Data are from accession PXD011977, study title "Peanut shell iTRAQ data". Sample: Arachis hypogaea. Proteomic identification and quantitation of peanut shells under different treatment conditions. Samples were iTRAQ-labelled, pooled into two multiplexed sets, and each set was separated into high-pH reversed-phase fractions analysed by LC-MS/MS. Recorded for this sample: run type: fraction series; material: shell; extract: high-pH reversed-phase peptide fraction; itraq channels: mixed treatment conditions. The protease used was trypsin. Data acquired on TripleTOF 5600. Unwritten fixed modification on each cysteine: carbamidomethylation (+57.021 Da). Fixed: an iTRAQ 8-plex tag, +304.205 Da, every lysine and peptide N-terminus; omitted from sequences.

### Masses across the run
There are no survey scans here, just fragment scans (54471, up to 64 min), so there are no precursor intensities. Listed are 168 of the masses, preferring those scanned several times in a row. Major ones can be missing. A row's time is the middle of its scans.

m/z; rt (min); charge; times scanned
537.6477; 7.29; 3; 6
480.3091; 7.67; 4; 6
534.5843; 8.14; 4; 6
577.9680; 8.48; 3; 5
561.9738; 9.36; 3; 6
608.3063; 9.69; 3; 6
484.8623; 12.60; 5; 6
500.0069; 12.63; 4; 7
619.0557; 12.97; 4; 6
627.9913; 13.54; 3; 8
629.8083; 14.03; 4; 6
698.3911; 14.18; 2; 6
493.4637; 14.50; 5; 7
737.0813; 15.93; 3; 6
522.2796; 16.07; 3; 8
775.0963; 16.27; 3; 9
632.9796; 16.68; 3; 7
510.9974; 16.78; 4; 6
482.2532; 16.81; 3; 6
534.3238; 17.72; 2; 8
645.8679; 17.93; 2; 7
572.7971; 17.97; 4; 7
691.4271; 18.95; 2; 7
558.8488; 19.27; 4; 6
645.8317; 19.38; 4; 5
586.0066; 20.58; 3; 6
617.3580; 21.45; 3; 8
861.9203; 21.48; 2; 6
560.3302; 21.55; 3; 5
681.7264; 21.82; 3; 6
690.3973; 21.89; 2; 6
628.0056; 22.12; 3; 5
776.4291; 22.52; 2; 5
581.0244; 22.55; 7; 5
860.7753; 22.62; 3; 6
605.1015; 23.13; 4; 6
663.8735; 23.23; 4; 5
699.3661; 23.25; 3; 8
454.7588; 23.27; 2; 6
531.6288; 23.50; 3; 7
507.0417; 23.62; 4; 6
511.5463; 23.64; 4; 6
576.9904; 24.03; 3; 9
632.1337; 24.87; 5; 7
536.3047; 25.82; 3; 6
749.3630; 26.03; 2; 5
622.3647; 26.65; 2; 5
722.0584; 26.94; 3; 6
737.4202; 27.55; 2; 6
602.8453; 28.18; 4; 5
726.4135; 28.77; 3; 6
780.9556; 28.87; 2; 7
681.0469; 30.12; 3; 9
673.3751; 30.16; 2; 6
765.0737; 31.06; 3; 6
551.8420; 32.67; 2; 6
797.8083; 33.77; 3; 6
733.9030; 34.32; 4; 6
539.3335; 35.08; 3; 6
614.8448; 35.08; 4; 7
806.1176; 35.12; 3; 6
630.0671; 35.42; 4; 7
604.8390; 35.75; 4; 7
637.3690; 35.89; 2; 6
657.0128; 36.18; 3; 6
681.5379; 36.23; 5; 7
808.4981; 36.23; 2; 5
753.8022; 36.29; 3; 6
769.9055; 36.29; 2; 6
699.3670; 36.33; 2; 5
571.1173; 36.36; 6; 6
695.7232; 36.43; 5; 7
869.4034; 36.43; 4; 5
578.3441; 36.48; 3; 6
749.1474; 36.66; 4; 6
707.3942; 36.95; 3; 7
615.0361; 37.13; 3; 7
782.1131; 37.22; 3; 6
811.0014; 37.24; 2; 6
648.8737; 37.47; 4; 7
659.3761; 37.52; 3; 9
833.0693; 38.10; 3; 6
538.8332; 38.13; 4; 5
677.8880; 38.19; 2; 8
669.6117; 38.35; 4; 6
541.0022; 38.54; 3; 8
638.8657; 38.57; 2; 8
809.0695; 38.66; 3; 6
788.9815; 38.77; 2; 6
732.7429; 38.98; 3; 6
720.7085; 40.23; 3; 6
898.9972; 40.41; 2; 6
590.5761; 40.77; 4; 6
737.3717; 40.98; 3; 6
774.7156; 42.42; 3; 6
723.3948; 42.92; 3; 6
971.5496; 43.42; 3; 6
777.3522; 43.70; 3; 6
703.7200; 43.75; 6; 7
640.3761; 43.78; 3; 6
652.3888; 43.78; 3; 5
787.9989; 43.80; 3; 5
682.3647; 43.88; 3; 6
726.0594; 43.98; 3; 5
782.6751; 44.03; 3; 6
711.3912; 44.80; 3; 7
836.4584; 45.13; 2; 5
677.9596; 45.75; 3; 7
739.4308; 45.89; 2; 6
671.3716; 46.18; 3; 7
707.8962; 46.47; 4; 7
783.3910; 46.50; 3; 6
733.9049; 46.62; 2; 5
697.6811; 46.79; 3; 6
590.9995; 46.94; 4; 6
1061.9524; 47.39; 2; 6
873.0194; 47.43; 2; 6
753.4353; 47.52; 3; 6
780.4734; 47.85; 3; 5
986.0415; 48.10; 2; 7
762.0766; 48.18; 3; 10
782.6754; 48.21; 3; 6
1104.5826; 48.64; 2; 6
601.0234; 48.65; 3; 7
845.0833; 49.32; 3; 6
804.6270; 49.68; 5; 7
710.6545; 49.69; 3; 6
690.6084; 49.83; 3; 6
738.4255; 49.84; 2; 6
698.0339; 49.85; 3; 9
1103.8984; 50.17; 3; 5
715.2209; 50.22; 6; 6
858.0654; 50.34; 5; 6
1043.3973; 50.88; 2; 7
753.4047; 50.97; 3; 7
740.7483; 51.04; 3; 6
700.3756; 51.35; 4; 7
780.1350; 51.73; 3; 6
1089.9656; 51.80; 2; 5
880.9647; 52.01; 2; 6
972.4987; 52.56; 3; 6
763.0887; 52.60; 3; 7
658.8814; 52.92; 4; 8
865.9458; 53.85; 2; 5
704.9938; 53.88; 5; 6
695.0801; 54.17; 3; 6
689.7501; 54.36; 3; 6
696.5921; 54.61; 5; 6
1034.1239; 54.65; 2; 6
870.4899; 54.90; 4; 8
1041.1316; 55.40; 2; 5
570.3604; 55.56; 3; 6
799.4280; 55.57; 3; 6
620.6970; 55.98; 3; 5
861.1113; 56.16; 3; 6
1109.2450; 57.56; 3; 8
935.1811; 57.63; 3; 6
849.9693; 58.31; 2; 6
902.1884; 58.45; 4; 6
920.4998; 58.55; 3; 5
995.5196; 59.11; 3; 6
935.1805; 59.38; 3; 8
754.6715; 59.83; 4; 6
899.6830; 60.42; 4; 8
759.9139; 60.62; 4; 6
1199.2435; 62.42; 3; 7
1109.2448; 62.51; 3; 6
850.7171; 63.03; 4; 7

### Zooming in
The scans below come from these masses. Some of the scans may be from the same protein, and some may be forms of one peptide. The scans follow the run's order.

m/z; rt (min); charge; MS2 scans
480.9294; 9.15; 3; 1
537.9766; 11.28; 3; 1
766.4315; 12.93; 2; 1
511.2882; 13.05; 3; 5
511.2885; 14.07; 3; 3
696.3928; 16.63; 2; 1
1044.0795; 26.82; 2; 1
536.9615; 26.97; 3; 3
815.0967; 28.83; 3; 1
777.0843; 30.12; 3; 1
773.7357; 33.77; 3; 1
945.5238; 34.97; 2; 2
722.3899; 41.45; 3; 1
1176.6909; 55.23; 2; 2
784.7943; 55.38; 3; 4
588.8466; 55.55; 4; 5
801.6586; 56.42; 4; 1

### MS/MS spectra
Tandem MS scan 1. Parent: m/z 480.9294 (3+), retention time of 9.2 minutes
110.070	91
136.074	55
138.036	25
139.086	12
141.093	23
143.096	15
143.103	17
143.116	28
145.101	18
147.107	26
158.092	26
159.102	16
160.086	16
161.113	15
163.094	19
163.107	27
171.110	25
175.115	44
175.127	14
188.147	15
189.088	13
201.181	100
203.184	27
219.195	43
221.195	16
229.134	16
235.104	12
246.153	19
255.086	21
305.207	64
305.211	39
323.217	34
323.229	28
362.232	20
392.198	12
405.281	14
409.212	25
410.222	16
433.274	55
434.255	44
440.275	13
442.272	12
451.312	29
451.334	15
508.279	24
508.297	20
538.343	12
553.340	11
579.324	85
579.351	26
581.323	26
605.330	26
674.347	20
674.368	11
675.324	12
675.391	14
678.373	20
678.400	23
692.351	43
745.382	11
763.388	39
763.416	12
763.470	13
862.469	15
Sequence: QGDSAVAVYAR
Conf.: 0.99
Protein: Senescence domain-containing protein (Ahy_Scaffold1g107119, A0A444WUM3)
What each peak is: 246.153 (y2) | 409.212 (y3) | 508.279 (y4) | 579.324 (y5) | 678.400 (y6) | 433.274 (b1) | 605.330 (b3) | 692.351 (b4) | 763.388 (b5) | 862.469 (b6) | 158.092 (y1-NH3) | 229.134 (y2-NH3) | 392.198 (y3-NH3) | 410.222 (y8-NH3²⁺) | 674.347 (b4-H2O) | 675.324 (b4-NH3) | 745.382 (b5-H2O) | 405.281 (a1) | 136.074 (imm(Y)) | 305.211 (intact tag)

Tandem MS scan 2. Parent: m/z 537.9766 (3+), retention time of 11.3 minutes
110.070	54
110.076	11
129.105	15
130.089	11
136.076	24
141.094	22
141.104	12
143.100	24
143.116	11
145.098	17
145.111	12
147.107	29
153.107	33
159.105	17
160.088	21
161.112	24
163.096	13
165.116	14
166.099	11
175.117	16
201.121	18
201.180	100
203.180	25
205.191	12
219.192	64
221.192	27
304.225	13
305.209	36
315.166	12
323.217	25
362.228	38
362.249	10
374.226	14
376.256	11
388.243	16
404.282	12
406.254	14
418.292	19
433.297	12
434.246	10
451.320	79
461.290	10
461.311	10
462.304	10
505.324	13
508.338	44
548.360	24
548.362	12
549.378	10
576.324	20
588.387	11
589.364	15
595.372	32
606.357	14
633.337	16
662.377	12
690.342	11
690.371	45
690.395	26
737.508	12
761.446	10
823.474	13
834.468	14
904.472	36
Sequence: GVDGGVDLSGK
Conf.: 0.99
Protein: Aminotransferase-like plant mobile domain-containing protein (Ahy_B01g051503, A0A445AM88)
What each peak is: 451.320 (y1) | 508.338 (y2) | 595.372 (y3) | 823.474 (y5) | 362.228 (b1) | 461.311 (b2) | 576.324 (b3) | 690.371 (b5) | 904.472 (b7) | 662.377 (a5)

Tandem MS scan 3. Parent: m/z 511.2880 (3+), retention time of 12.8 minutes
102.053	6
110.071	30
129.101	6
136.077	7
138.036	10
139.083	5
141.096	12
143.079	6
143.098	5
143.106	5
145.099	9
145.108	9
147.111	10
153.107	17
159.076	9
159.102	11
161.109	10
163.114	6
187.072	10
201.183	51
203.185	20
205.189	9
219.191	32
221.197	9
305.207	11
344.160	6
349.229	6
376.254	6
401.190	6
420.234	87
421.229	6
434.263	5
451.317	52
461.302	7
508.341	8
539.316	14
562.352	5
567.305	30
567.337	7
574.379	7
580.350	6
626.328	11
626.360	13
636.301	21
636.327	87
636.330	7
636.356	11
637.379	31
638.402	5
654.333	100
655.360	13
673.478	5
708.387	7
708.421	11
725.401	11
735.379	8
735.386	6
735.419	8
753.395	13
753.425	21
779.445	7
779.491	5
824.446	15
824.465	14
Sequence: DFSVAAGEK
Conf.: 0.99
Protein: Plastocyanin (Ahy_A08g037709, A0A445BRM4)
What each peak is: 451.317 (y1) | 580.350 (y2) | 637.379 (y3) | 708.421 (y4) | 779.445 (y5) | 420.234 (b1) | 567.305 (b2) | 654.333 (b3) | 753.395 (b4) | 824.446 (b5) | 562.352 (y2-H2O) | 636.330 (b3-H2O) | 735.386 (b4-H2O) | 539.316 (a2) | 626.328 (a3) | 102.053 (imm(E))

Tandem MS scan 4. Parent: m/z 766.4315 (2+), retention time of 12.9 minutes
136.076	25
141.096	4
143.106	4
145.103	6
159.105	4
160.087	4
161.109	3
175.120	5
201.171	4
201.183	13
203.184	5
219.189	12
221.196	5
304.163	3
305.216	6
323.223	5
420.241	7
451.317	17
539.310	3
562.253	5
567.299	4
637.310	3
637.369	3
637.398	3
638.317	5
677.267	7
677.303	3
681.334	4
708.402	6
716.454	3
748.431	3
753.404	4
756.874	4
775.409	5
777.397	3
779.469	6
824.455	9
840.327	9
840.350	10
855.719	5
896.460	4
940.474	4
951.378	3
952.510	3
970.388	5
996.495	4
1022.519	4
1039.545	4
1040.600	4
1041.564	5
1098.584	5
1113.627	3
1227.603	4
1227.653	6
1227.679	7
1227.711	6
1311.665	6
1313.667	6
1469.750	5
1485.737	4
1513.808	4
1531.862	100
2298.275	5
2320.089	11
The same neutral mass as scan 3, at another charge and at about the same time. Recurring here: that scan's b1, b2, b4, b5 and y1.
Sequence: DFSVAAGEK
Conf.: 0.90
Protein: Plastocyanin (Ahy_A08g037709, A0A445BRM4)
What each peak is: 451.317 (y1) | 779.469 (y5) | 420.241 (b1) | 567.299 (b2) | 753.404 (b4) | 824.455 (b5) | 952.510 (b7) | 539.310 (a2) | 1531.862 (p) | 305.216 (intact tag)

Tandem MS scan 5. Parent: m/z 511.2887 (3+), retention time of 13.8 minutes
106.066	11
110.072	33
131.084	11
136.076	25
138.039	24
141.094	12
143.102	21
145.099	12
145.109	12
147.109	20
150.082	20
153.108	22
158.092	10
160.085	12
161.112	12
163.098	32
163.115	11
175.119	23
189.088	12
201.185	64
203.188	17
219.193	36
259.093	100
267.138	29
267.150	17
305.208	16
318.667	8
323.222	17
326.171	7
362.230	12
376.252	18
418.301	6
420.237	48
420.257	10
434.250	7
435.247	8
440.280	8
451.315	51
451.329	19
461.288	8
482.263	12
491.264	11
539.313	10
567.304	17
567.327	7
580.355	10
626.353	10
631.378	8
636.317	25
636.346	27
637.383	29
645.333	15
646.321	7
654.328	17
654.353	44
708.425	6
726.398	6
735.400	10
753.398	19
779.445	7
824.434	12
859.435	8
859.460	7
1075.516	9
Same precursor as scan 3. The peaks in common include scan 3's b3, b4, b5, y1, y2, y3, y4 and y5.
Sequence: DFSVAAGEK
Conf.: 0.99
Protein: Plastocyanin (Ahy_A08g037709, A0A445BRM4)
What each peak is: 451.315 (y1) | 580.355 (y2) | 637.383 (y3) | 708.425 (y4) | 779.445 (y5) | 420.237 (b1) | 567.304 (b2) | 654.328 (b3) | 753.398 (b4) | 824.434 (b5) | 636.317 (b3-H2O) | 735.400 (b4-H2O) | 539.313 (a2) | 626.353 (a3) | 305.208 (intact tag)

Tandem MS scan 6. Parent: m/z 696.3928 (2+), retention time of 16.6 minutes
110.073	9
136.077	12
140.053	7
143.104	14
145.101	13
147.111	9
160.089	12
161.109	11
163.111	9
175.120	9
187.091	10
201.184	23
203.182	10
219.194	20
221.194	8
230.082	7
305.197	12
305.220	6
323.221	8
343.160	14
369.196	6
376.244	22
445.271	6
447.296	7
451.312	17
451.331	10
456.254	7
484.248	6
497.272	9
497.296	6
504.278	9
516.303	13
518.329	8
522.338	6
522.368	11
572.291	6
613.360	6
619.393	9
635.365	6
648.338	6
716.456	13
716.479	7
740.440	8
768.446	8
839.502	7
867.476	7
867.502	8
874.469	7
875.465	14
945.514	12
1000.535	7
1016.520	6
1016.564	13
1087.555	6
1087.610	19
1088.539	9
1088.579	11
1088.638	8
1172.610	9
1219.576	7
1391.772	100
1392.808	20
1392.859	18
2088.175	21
Sequence: AAAVAAEEISR
Conf.: 0.65
Not ruled out: anything else (prob. 0.35)
Protein: DUF7798 domain-containing protein (Ahy_A10g046818, A0A445B0P0), if the peptide is right
What each peak is: 175.120 (y1) | 504.278 (y4) | 874.469 (y8) | 945.514 (y9) | 1016.520 (y10) | 376.244 (b1) | 447.296 (b2) | 518.329 (b3)

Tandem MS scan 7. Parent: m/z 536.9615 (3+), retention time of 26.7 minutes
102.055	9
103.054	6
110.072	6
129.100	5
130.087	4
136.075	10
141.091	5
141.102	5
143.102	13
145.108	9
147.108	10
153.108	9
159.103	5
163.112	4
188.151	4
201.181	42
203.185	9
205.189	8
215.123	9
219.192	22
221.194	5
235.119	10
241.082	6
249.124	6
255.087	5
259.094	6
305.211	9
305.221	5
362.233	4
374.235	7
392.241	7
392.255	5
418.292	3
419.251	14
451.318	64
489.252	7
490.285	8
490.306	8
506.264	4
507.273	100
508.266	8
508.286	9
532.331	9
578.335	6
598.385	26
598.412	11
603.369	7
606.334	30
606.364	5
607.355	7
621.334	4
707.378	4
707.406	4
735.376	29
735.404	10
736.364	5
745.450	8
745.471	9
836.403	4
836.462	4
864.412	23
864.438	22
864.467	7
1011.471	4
Sequence: SDVEEFFK
Conf.: 0.99
Protein: RRM domain-containing protein (Ahy_A03g016500, A0A445E3H0)
What each peak is: 451.318 (y1) | 598.385 (y2) | 745.450 (y3) | 392.241 (b1) | 507.273 (b2) | 606.334 (b3) | 735.376 (b4) | 864.438 (b5) | 489.252 (b2-H2O) | 578.335 (a3) | 102.055 (imm(E)) | 305.211 (intact tag)

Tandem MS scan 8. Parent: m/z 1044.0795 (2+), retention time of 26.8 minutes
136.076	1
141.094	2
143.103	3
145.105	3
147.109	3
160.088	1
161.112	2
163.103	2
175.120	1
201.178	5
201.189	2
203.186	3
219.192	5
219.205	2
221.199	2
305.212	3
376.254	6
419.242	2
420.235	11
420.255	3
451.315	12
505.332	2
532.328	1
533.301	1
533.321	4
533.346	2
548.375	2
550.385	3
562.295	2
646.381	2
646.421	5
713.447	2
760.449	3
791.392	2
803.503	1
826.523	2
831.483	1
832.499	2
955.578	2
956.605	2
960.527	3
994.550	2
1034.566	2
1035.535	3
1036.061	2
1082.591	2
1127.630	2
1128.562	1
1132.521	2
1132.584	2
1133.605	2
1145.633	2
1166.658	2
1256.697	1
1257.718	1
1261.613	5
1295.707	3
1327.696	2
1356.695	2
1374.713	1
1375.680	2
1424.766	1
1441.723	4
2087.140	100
Sequence: DILNAEGDEIYVK
Conf.: 0.99
Protein: RCK N-terminal domain-containing protein (Ahy_B09g097702, A0A444XQ44)
What each peak is: 451.315 (y1) | 550.385 (y2) | 713.447 (y3) | 826.523 (y4) | 955.578 (y5) | 1127.630 (y7) | 1327.696 (y9) | 1441.723 (y10) | 420.235 (b1) | 533.321 (b2) | 760.449 (b4) | 831.483 (b5) | 960.527 (b6) | 1132.584 (b8) | 1261.613 (b9) | 1374.713 (b10) | 1356.695 (b10-H2O) | 505.332 (a2) | 2087.140 (p) | 136.076 (imm(Y)) | 305.212 (intact tag)

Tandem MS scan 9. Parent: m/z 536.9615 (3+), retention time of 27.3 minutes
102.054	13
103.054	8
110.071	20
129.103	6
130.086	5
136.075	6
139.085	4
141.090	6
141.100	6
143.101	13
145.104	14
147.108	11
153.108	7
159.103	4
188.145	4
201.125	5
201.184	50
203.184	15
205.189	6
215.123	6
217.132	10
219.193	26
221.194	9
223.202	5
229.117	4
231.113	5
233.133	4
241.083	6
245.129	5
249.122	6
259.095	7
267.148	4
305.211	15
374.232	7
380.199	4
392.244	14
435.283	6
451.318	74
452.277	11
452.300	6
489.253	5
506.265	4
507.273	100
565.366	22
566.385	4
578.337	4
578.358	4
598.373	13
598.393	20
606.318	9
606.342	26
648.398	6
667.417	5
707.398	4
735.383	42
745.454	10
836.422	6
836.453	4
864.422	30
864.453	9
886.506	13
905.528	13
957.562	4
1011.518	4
The same precursor as scan 7. Recurring here: scan 7's b1, b2, b3, b4, b5, y1, y2 and y3.
Sequence: SDVEEFFK
Conf.: 0.99
Protein: RRM domain-containing protein (Ahy_A03g016500, A0A445E3H0)
What each peak is: 451.318 (y1) | 598.393 (y2) | 745.454 (y3) | 392.244 (b1) | 507.273 (b2) | 606.342 (b3) | 735.383 (b4) | 864.422 (b5) | 201.125 (internal VE-CO) | 229.117 (internal VE) | 241.083 (internal EE-H2O) | 259.095 (internal EE) | 102.054 (imm(E)) | 305.211 (intact tag)

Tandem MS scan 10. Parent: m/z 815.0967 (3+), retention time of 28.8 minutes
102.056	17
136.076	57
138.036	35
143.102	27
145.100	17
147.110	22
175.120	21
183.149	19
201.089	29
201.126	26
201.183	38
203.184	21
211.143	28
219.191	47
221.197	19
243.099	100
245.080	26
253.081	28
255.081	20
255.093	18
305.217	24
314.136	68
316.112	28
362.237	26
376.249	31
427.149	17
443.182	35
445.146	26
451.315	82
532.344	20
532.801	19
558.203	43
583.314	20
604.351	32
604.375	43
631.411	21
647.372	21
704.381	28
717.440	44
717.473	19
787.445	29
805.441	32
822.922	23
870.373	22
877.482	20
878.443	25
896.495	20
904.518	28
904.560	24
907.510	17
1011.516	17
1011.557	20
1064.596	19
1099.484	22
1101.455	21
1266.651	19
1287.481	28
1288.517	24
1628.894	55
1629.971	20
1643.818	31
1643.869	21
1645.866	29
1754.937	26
Sequence: none found

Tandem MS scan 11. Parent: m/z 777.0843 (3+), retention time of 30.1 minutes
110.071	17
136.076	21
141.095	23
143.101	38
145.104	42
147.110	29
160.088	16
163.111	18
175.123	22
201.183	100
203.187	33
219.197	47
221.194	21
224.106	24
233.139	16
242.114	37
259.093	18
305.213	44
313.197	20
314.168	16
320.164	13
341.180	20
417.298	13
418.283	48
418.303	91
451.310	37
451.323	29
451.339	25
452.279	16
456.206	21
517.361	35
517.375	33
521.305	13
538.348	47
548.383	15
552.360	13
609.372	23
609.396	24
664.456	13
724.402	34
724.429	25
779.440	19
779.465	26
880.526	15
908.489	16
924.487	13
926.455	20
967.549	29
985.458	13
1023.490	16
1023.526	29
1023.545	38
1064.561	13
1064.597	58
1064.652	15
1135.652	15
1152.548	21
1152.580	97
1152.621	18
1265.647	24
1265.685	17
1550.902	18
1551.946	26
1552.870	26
Sequence: IVFDEDEIPSGVDASK
Conf.: 0.99
Protein: Plastocyanin (Ahy_A08g037709, A0A445BRM4)
What each peak is: 451.323 (y1) | 538.348 (y2) | 609.396 (y3) | 724.402 (y4) | 880.526 (y6) | 967.549 (y7) | 1064.597 (y8) | 418.303 (b1) | 517.361 (b2) | 779.465 (b4) | 908.489 (b5) | 1023.526 (b6) | 1152.580 (b7) | 1265.647 (b8) | 224.106 (internal PSG-H2O) | 242.114 (internal PSG) | 305.213 (intact tag)

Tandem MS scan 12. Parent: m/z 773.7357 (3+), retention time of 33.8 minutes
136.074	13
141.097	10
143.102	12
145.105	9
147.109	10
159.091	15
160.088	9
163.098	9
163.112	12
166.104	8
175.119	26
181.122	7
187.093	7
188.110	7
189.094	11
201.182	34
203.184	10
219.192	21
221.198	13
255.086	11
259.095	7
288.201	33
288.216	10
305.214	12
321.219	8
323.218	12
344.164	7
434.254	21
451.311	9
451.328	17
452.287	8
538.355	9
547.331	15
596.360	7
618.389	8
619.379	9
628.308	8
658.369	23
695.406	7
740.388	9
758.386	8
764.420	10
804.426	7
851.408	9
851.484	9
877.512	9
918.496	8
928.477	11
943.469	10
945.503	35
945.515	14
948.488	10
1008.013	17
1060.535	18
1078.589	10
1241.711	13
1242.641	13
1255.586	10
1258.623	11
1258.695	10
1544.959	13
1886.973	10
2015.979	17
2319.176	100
Sequence: ELAWSGVPDDMRPTVWR
Conf.: 0.99
Protein: Rab-GAP TBC domain-containing protein (Ahy_A03g016620, A0A445E3Z5)
What each peak is: 175.119 (y1) | 658.369 (y5) | 945.503 (y7) | 1060.535 (y8) | 758.386 (y13²⁺) | 851.408 (y14²⁺) | 943.469 (y16²⁺) | 434.254 (b1) | 547.331 (b2) | 618.389 (b3) | 928.477 (y7-NH3) | 1255.586 (y10-NH3) | 628.308 (y10-NH3²⁺) | 2319.176 (p) | 159.091 (imm(W)) | 305.214 (intact tag)

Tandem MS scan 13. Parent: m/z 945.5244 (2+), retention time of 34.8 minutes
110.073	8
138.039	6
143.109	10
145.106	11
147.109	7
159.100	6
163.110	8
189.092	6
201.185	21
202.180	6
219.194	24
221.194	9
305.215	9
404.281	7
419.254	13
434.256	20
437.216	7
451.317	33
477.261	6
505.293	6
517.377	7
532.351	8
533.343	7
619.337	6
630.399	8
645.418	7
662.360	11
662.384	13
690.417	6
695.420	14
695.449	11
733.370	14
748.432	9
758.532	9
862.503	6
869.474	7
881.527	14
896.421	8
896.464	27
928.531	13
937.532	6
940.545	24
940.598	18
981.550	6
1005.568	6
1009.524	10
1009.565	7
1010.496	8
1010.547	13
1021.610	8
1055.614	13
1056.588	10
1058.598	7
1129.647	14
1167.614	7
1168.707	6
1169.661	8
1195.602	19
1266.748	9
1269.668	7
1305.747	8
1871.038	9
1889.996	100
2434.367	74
Sequence: EANNYLWPFK
Conf.: 0.99
Protein: a variant or close relative of 60S ribosomal protein (Ahy_B04g073624, A0A444ZQS8)
What each peak is: 451.317 (y1) | 695.449 (y3) | 881.527 (y4) | 434.256 (b1) | 505.293 (b2) | 619.337 (b3) | 733.370 (b4) | 1009.524 (b6) | 1195.602 (b7) | 1167.614 (a7) | 305.215 (intact tag)

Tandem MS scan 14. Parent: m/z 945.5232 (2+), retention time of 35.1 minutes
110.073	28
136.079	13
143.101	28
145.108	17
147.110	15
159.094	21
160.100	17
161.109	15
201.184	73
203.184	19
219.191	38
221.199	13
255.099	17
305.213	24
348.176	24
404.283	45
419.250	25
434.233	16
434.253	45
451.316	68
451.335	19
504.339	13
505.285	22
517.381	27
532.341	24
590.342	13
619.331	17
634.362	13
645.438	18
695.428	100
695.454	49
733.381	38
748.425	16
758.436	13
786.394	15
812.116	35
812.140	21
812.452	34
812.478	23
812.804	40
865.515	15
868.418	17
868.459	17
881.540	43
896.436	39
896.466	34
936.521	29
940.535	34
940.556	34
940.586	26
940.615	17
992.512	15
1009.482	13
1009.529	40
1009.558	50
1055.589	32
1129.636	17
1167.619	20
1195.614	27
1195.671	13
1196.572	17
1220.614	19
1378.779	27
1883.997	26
The same precursor as scan 13 and at about the same time. The peaks in common include scan 13's b1, b2, b3, b4, b6, b7 and y1.
Sequence: EANNYLWPFK
Conf.: 0.99
Protein: a variant or close relative of 60S ribosomal protein (Ahy_B04g073624, A0A444ZQS8)
What each peak is: 451.316 (y1) | 695.428 (y3) | 434.253 (b1) | 505.285 (b2) | 619.331 (b3) | 733.381 (b4) | 896.436 (b5) | 1009.529 (b6) | 1195.614 (b7) | 992.512 (b6-NH3) | 936.521 (p-H2O²⁺) | 159.094 (imm(W)) | 305.213 (intact tag)

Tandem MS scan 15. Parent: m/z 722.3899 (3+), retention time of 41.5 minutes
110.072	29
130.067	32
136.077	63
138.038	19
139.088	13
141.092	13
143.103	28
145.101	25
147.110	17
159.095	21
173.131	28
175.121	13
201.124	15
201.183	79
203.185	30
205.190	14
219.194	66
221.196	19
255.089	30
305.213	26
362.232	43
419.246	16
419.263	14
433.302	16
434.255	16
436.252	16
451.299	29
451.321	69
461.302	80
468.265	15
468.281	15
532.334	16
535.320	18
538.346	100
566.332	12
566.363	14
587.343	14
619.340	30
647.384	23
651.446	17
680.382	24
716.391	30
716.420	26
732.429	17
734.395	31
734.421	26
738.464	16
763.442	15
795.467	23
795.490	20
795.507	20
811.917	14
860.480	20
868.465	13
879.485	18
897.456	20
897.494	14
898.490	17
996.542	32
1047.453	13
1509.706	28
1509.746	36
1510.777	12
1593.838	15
Sequence: GVWSYVEGGMGSISK
Conf.: 0.99
Protein: Pyridine nucleotide-disulfide oxidoreductase domain-containing protein 2 (Ahy_B08g090142, A0A444XZL2)
What each peak is: 451.321 (y1) | 538.346 (y2) | 651.446 (y3) | 738.464 (y4) | 795.490 (y5) | 362.232 (b1) | 461.302 (b2) | 647.384 (b3) | 734.421 (b4) | 897.494 (b5) | 996.542 (b6) | 433.302 (a2) | 716.391 (p-H2O³⁺) | 136.077 (imm(Y)) | 305.213 (intact tag)

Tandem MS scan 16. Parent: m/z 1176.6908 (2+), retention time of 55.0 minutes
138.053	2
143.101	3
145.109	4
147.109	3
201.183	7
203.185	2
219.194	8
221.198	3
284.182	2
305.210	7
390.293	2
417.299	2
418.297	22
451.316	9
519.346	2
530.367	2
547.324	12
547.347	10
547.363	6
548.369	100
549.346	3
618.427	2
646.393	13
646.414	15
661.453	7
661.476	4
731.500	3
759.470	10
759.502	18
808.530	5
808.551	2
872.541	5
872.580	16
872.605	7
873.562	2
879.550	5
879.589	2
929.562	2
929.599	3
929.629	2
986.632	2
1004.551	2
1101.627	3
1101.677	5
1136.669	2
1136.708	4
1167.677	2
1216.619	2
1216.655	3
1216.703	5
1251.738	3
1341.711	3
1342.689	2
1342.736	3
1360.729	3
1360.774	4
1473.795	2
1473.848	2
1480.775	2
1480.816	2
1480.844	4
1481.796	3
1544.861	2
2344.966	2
Sequence: IEVLLGGDDGSLAFIPK
Conf.: 0.99
Protein: Plastocyanin (Ahy_A08g037709, A0A445BRM4)
What each peak is: 451.316 (y1) | 548.369 (y2) | 661.453 (y3) | 808.530 (y4) | 879.550 (y5) | 1136.708 (y8) | 1251.738 (y9) | 1480.775 (y12) | 418.297 (b1) | 547.347 (b2) | 646.414 (b3) | 759.502 (b4) | 872.580 (b5) | 929.599 (b6) | 986.632 (b7) | 1101.627 (b8) | 1216.655 (b9) | 1360.729 (b11) | 1473.795 (b12) | 1544.861 (b13) | 1342.736 (b11-H2O) | 519.346 (a2) | 731.500 (a4) | 1167.677 (p-H2O²⁺)

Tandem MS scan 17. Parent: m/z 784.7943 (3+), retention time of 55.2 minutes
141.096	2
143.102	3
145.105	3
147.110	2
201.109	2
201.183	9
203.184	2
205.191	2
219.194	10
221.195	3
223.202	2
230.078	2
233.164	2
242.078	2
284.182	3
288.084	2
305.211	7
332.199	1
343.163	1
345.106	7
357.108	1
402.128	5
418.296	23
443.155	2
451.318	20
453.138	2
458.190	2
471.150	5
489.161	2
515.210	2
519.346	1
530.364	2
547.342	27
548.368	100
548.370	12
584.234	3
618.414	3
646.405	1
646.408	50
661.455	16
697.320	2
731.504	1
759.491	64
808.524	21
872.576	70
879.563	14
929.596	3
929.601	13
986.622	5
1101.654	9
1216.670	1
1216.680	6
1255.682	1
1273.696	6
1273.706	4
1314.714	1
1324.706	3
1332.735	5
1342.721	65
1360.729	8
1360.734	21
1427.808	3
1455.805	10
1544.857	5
Same neutral mass as scan 16, in a different charge state and at about the same time. The peaks in common include scan 16's b9, b11, b13, y1, y2, y3, y4 and y5.
Sequence: IEVLLGGDDGSLAFIPK
Conf.: 0.99
Protein: Plastocyanin (Ahy_A08g037709, A0A445BRM4)
What each peak is: 451.318 (y1) | 548.370 (y2) | 661.455 (y3) | 808.524 (y4) | 879.563 (y5) | 418.296 (b1) | 547.342 (b2) | 646.408 (b3) | 759.491 (b4) | 872.576 (b5) | 929.596 (b6) | 986.622 (b7) | 1101.654 (b8) | 1216.670 (b9) | 1273.696 (b10) | 1360.729 (b11) | 1544.857 (b13) | 530.364 (y2-H2O) | 1255.682 (b10-H2O) | 1342.721 (b11-H2O) | 1455.805 (b12-H2O) | 519.346 (a2) | 618.414 (a3) | 1332.735 (a11) | 230.078 (internal GGD) | 288.084 (internal GDD) | 332.199 (internal LAF) | 343.163 (internal LGGD) | 345.106 (internal GGDD) | 305.211 (intact tag)

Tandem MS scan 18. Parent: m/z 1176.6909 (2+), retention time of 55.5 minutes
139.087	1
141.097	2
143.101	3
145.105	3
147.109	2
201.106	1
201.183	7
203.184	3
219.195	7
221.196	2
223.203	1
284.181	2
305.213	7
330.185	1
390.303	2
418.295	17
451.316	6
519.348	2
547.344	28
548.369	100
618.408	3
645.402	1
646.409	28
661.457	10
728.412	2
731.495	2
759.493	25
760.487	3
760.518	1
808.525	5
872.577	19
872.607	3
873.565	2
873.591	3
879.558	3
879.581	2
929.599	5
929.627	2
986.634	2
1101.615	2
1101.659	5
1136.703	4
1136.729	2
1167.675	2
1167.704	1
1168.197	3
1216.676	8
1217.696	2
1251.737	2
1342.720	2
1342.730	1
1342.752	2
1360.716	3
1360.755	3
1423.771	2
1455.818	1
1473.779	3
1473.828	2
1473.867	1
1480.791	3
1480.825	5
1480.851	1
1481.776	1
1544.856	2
The same precursor as scan 16 and at about the same time. Shared peaks include that scan's y1, y2, y3, y4, y5, y8, y9 and y12.
Sequence: IEVLLGGDDGSLAFIPK
Conf.: 0.99
Protein: Plastocyanin (Ahy_A08g037709, A0A445BRM4)
What each peak is: 451.316 (y1) | 548.369 (y2) | 661.457 (y3) | 808.525 (y4) | 879.558 (y5) | 1136.703 (y8) | 1251.737 (y9) | 1423.771 (y11) | 1480.791 (y12) | 418.295 (b1) | 547.344 (b2) | 646.409 (b3) | 759.493 (b4) | 872.577 (b5) | 929.599 (b6) | 986.634 (b7) | 1101.659 (b8) | 1216.676 (b9) | 1360.716 (b11) | 1473.828 (b12) | 1544.856 (b13) | 1342.720 (b11-H2O) | 1455.818 (b12-H2O) | 390.303 (a1) | 519.348 (a2) | 618.408 (a3) | 731.495 (a4) | 1167.675 (p-H2O²⁺) | 305.213 (intact tag)

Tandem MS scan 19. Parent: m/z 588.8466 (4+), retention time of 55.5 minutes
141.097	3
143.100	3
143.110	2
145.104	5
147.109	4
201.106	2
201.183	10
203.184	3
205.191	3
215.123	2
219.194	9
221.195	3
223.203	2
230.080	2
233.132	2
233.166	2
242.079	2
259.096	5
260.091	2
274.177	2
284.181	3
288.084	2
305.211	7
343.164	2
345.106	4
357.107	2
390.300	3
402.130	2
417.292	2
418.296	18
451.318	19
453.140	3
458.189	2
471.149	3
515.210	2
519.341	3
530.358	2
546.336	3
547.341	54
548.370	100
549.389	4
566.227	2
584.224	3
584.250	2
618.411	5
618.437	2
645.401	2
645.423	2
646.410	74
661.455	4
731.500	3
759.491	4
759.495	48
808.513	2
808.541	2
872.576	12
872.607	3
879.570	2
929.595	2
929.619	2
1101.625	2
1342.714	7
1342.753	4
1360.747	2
The same neutral mass as scan 17, in a different charge state and at about the same time. The peaks in common include that scan's b4, b5, b6, y1, y2, y3, y4 and y5.
Sequence: IEVLLGGDDGSLAFIPK
Conf.: 0.99
Protein: Plastocyanin (Ahy_A08g037709, A0A445BRM4)
What each peak is: 451.318 (y1) | 548.370 (y2) | 661.455 (y3) | 808.513 (y4) | 879.570 (y5) | 418.296 (b1) | 547.341 (b2) | 646.410 (b3) | 759.491 (b4) | 872.576 (b5) | 929.595 (b6) | 530.358 (y2-H2O) | 1342.714 (b11-H2O) | 390.300 (a1) | 519.341 (a2) | 618.411 (a3) | 731.500 (a4) | 288.084 (internal GDD) | 343.164 (internal LGGD) | 345.106 (internal GGDD) | 305.211 (intact tag)

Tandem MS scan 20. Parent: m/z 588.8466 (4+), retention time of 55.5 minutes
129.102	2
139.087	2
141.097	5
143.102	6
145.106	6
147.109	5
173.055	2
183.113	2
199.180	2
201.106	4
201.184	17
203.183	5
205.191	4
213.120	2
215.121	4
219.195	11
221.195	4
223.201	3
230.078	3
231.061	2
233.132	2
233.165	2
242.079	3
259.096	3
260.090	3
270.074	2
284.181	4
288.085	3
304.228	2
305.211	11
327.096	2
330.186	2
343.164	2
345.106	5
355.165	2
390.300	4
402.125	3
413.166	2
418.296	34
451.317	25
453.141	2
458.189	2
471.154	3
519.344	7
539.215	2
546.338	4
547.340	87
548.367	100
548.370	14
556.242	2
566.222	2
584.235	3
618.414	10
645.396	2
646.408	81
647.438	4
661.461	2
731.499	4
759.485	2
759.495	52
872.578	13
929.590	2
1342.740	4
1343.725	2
Same precursor as scan 19 and at about the same time. Shared peaks include scan 19's b2, b3, b4, b5, b6, y1, y2 and y3.
Sequence: IEVLLGGDDGSLAFIPK
Conf.: 0.99
Protein: Plastocyanin (Ahy_A08g037709, A0A445BRM4)
What each peak is: 451.317 (y1) | 548.370 (y2) | 661.461 (y3) | 418.296 (b1) | 547.340 (b2) | 646.408 (b3) | 759.495 (b4) | 872.578 (b5) | 929.590 (b6) | 390.300 (a1) | 519.344 (a2) | 618.414 (a3) | 731.499 (a4) | 173.055 (internal GD) | 230.078 (internal GGD) | 231.061 (internal DD) | 242.079 (internal DGS-H2O) | 260.090 (internal DGS) | 288.085 (internal GDD) | 343.164 (internal LGGD) | 345.106 (internal GGDD) | 305.211 (intact tag)

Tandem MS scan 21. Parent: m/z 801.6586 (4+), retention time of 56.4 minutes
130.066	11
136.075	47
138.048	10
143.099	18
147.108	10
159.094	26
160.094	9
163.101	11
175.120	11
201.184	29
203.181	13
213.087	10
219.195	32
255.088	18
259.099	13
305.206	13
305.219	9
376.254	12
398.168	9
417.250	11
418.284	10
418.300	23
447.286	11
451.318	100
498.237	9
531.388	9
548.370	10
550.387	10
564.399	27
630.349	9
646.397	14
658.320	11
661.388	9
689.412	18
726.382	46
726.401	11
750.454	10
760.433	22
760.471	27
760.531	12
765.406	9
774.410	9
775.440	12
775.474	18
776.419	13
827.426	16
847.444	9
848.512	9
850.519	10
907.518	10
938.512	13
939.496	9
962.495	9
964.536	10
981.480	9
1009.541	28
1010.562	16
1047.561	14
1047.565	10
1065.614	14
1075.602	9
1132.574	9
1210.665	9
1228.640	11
Sequence: LIDEYAPGFSTSVIGYDMLTPPDLER
Conf.: 0.90
Not ruled out: AALEAFGTYVESMTGDTSDNQFLK (prob. 0.05)
Different peptides fit this precursor.
Protein: Pyridine nucleotide-disulfide oxidoreductase domain-containing protein 2 (Ahy_B08g090142, A0A444XZL2)
What each peak is (first sequence): 175.120 (y1) | 417.250 (y3) | 726.382 (y6) | 827.426 (y7) | 418.300 (b1) | 531.388 (b2) | 646.397 (b3) | 775.440 (b4) | 938.512 (b5) | 1009.541 (b6) | 136.075 (imm(Y))

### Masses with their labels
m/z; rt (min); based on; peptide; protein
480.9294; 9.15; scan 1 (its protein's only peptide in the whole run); QGDSAVAVYAR; Senescence domain-containing protein (A0A444WUM3) (rests on one peptide)
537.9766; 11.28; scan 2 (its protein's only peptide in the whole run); GVDGGVDLSGK; Aminotransferase-like plant mobile domain-containing protein (A0A445AM88) (rests on one peptide)
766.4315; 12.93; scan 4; DFSVAAGEK; Plastocyanin (A0A445BRM4)
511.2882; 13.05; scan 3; DFSVAAGEK; Plastocyanin (A0A445BRM4)
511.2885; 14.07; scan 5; DFSVAAGEK; Plastocyanin (A0A445BRM4)
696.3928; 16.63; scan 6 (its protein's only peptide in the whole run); AAAVAAEEISR (uncertain); DUF7798 domain-containing protein (A0A445B0P0), if the peptide is right (rests on one peptide)
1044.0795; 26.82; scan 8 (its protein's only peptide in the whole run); DILNAEGDEIYVK; RCK N-terminal domain-containing protein (A0A444XQ44) (rests on one peptide)
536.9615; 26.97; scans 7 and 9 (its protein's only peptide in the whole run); SDVEEFFK; RRM domain-containing protein (A0A445E3H0) (rests on one peptide)
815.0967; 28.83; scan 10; unlabelled; -
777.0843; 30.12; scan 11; IVFDEDEIPSGVDASK; Plastocyanin (A0A445BRM4)
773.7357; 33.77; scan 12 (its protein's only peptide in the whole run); ELAWSGVPDDMRPTVWR; Rab-GAP TBC domain-containing protein (A0A445E3Z5) (rests on one peptide)
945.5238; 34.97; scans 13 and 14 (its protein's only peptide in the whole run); EANNYLWPFK; a variant or close relative of 60S ribosomal protein (A0A444ZQS8) (rests on one peptide)
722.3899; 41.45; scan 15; GVWSYVEGGMGSISK; Pyridine nucleotide-disulfide oxidoreductase domain-containing protein 2 (A0A444XZL2)
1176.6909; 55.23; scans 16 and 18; IEVLLGGDDGSLAFIPK; Plastocyanin (A0A445BRM4)
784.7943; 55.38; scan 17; IEVLLGGDDGSLAFIPK; Plastocyanin (A0A445BRM4)
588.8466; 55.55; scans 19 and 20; IEVLLGGDDGSLAFIPK; Plastocyanin (A0A445BRM4)
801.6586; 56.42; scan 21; LIDEYAPGFSTSVIGYDMLTPPDLER; Pyridine nucleotide-disulfide oxidoreductase domain-containing protein 2 (A0A444XZL2)

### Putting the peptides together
- Scans 3, 4, 5, 11, 16, 17, 18, 19 and 20: 3 peptides of Plastocyanin (Ahy_A08g037709, A0A445BRM4). These scans cover residues 72-97 and 110-125 of its 170 residues.
- Scans 15 and 21: 2 peptides of Pyridine nucleotide-disulfide oxidoreductase domain-containing protein 2 (Ahy_B08g090142, A0A444XZL2). These scans cover residues 259-273 and 466-491 of its 562 residues.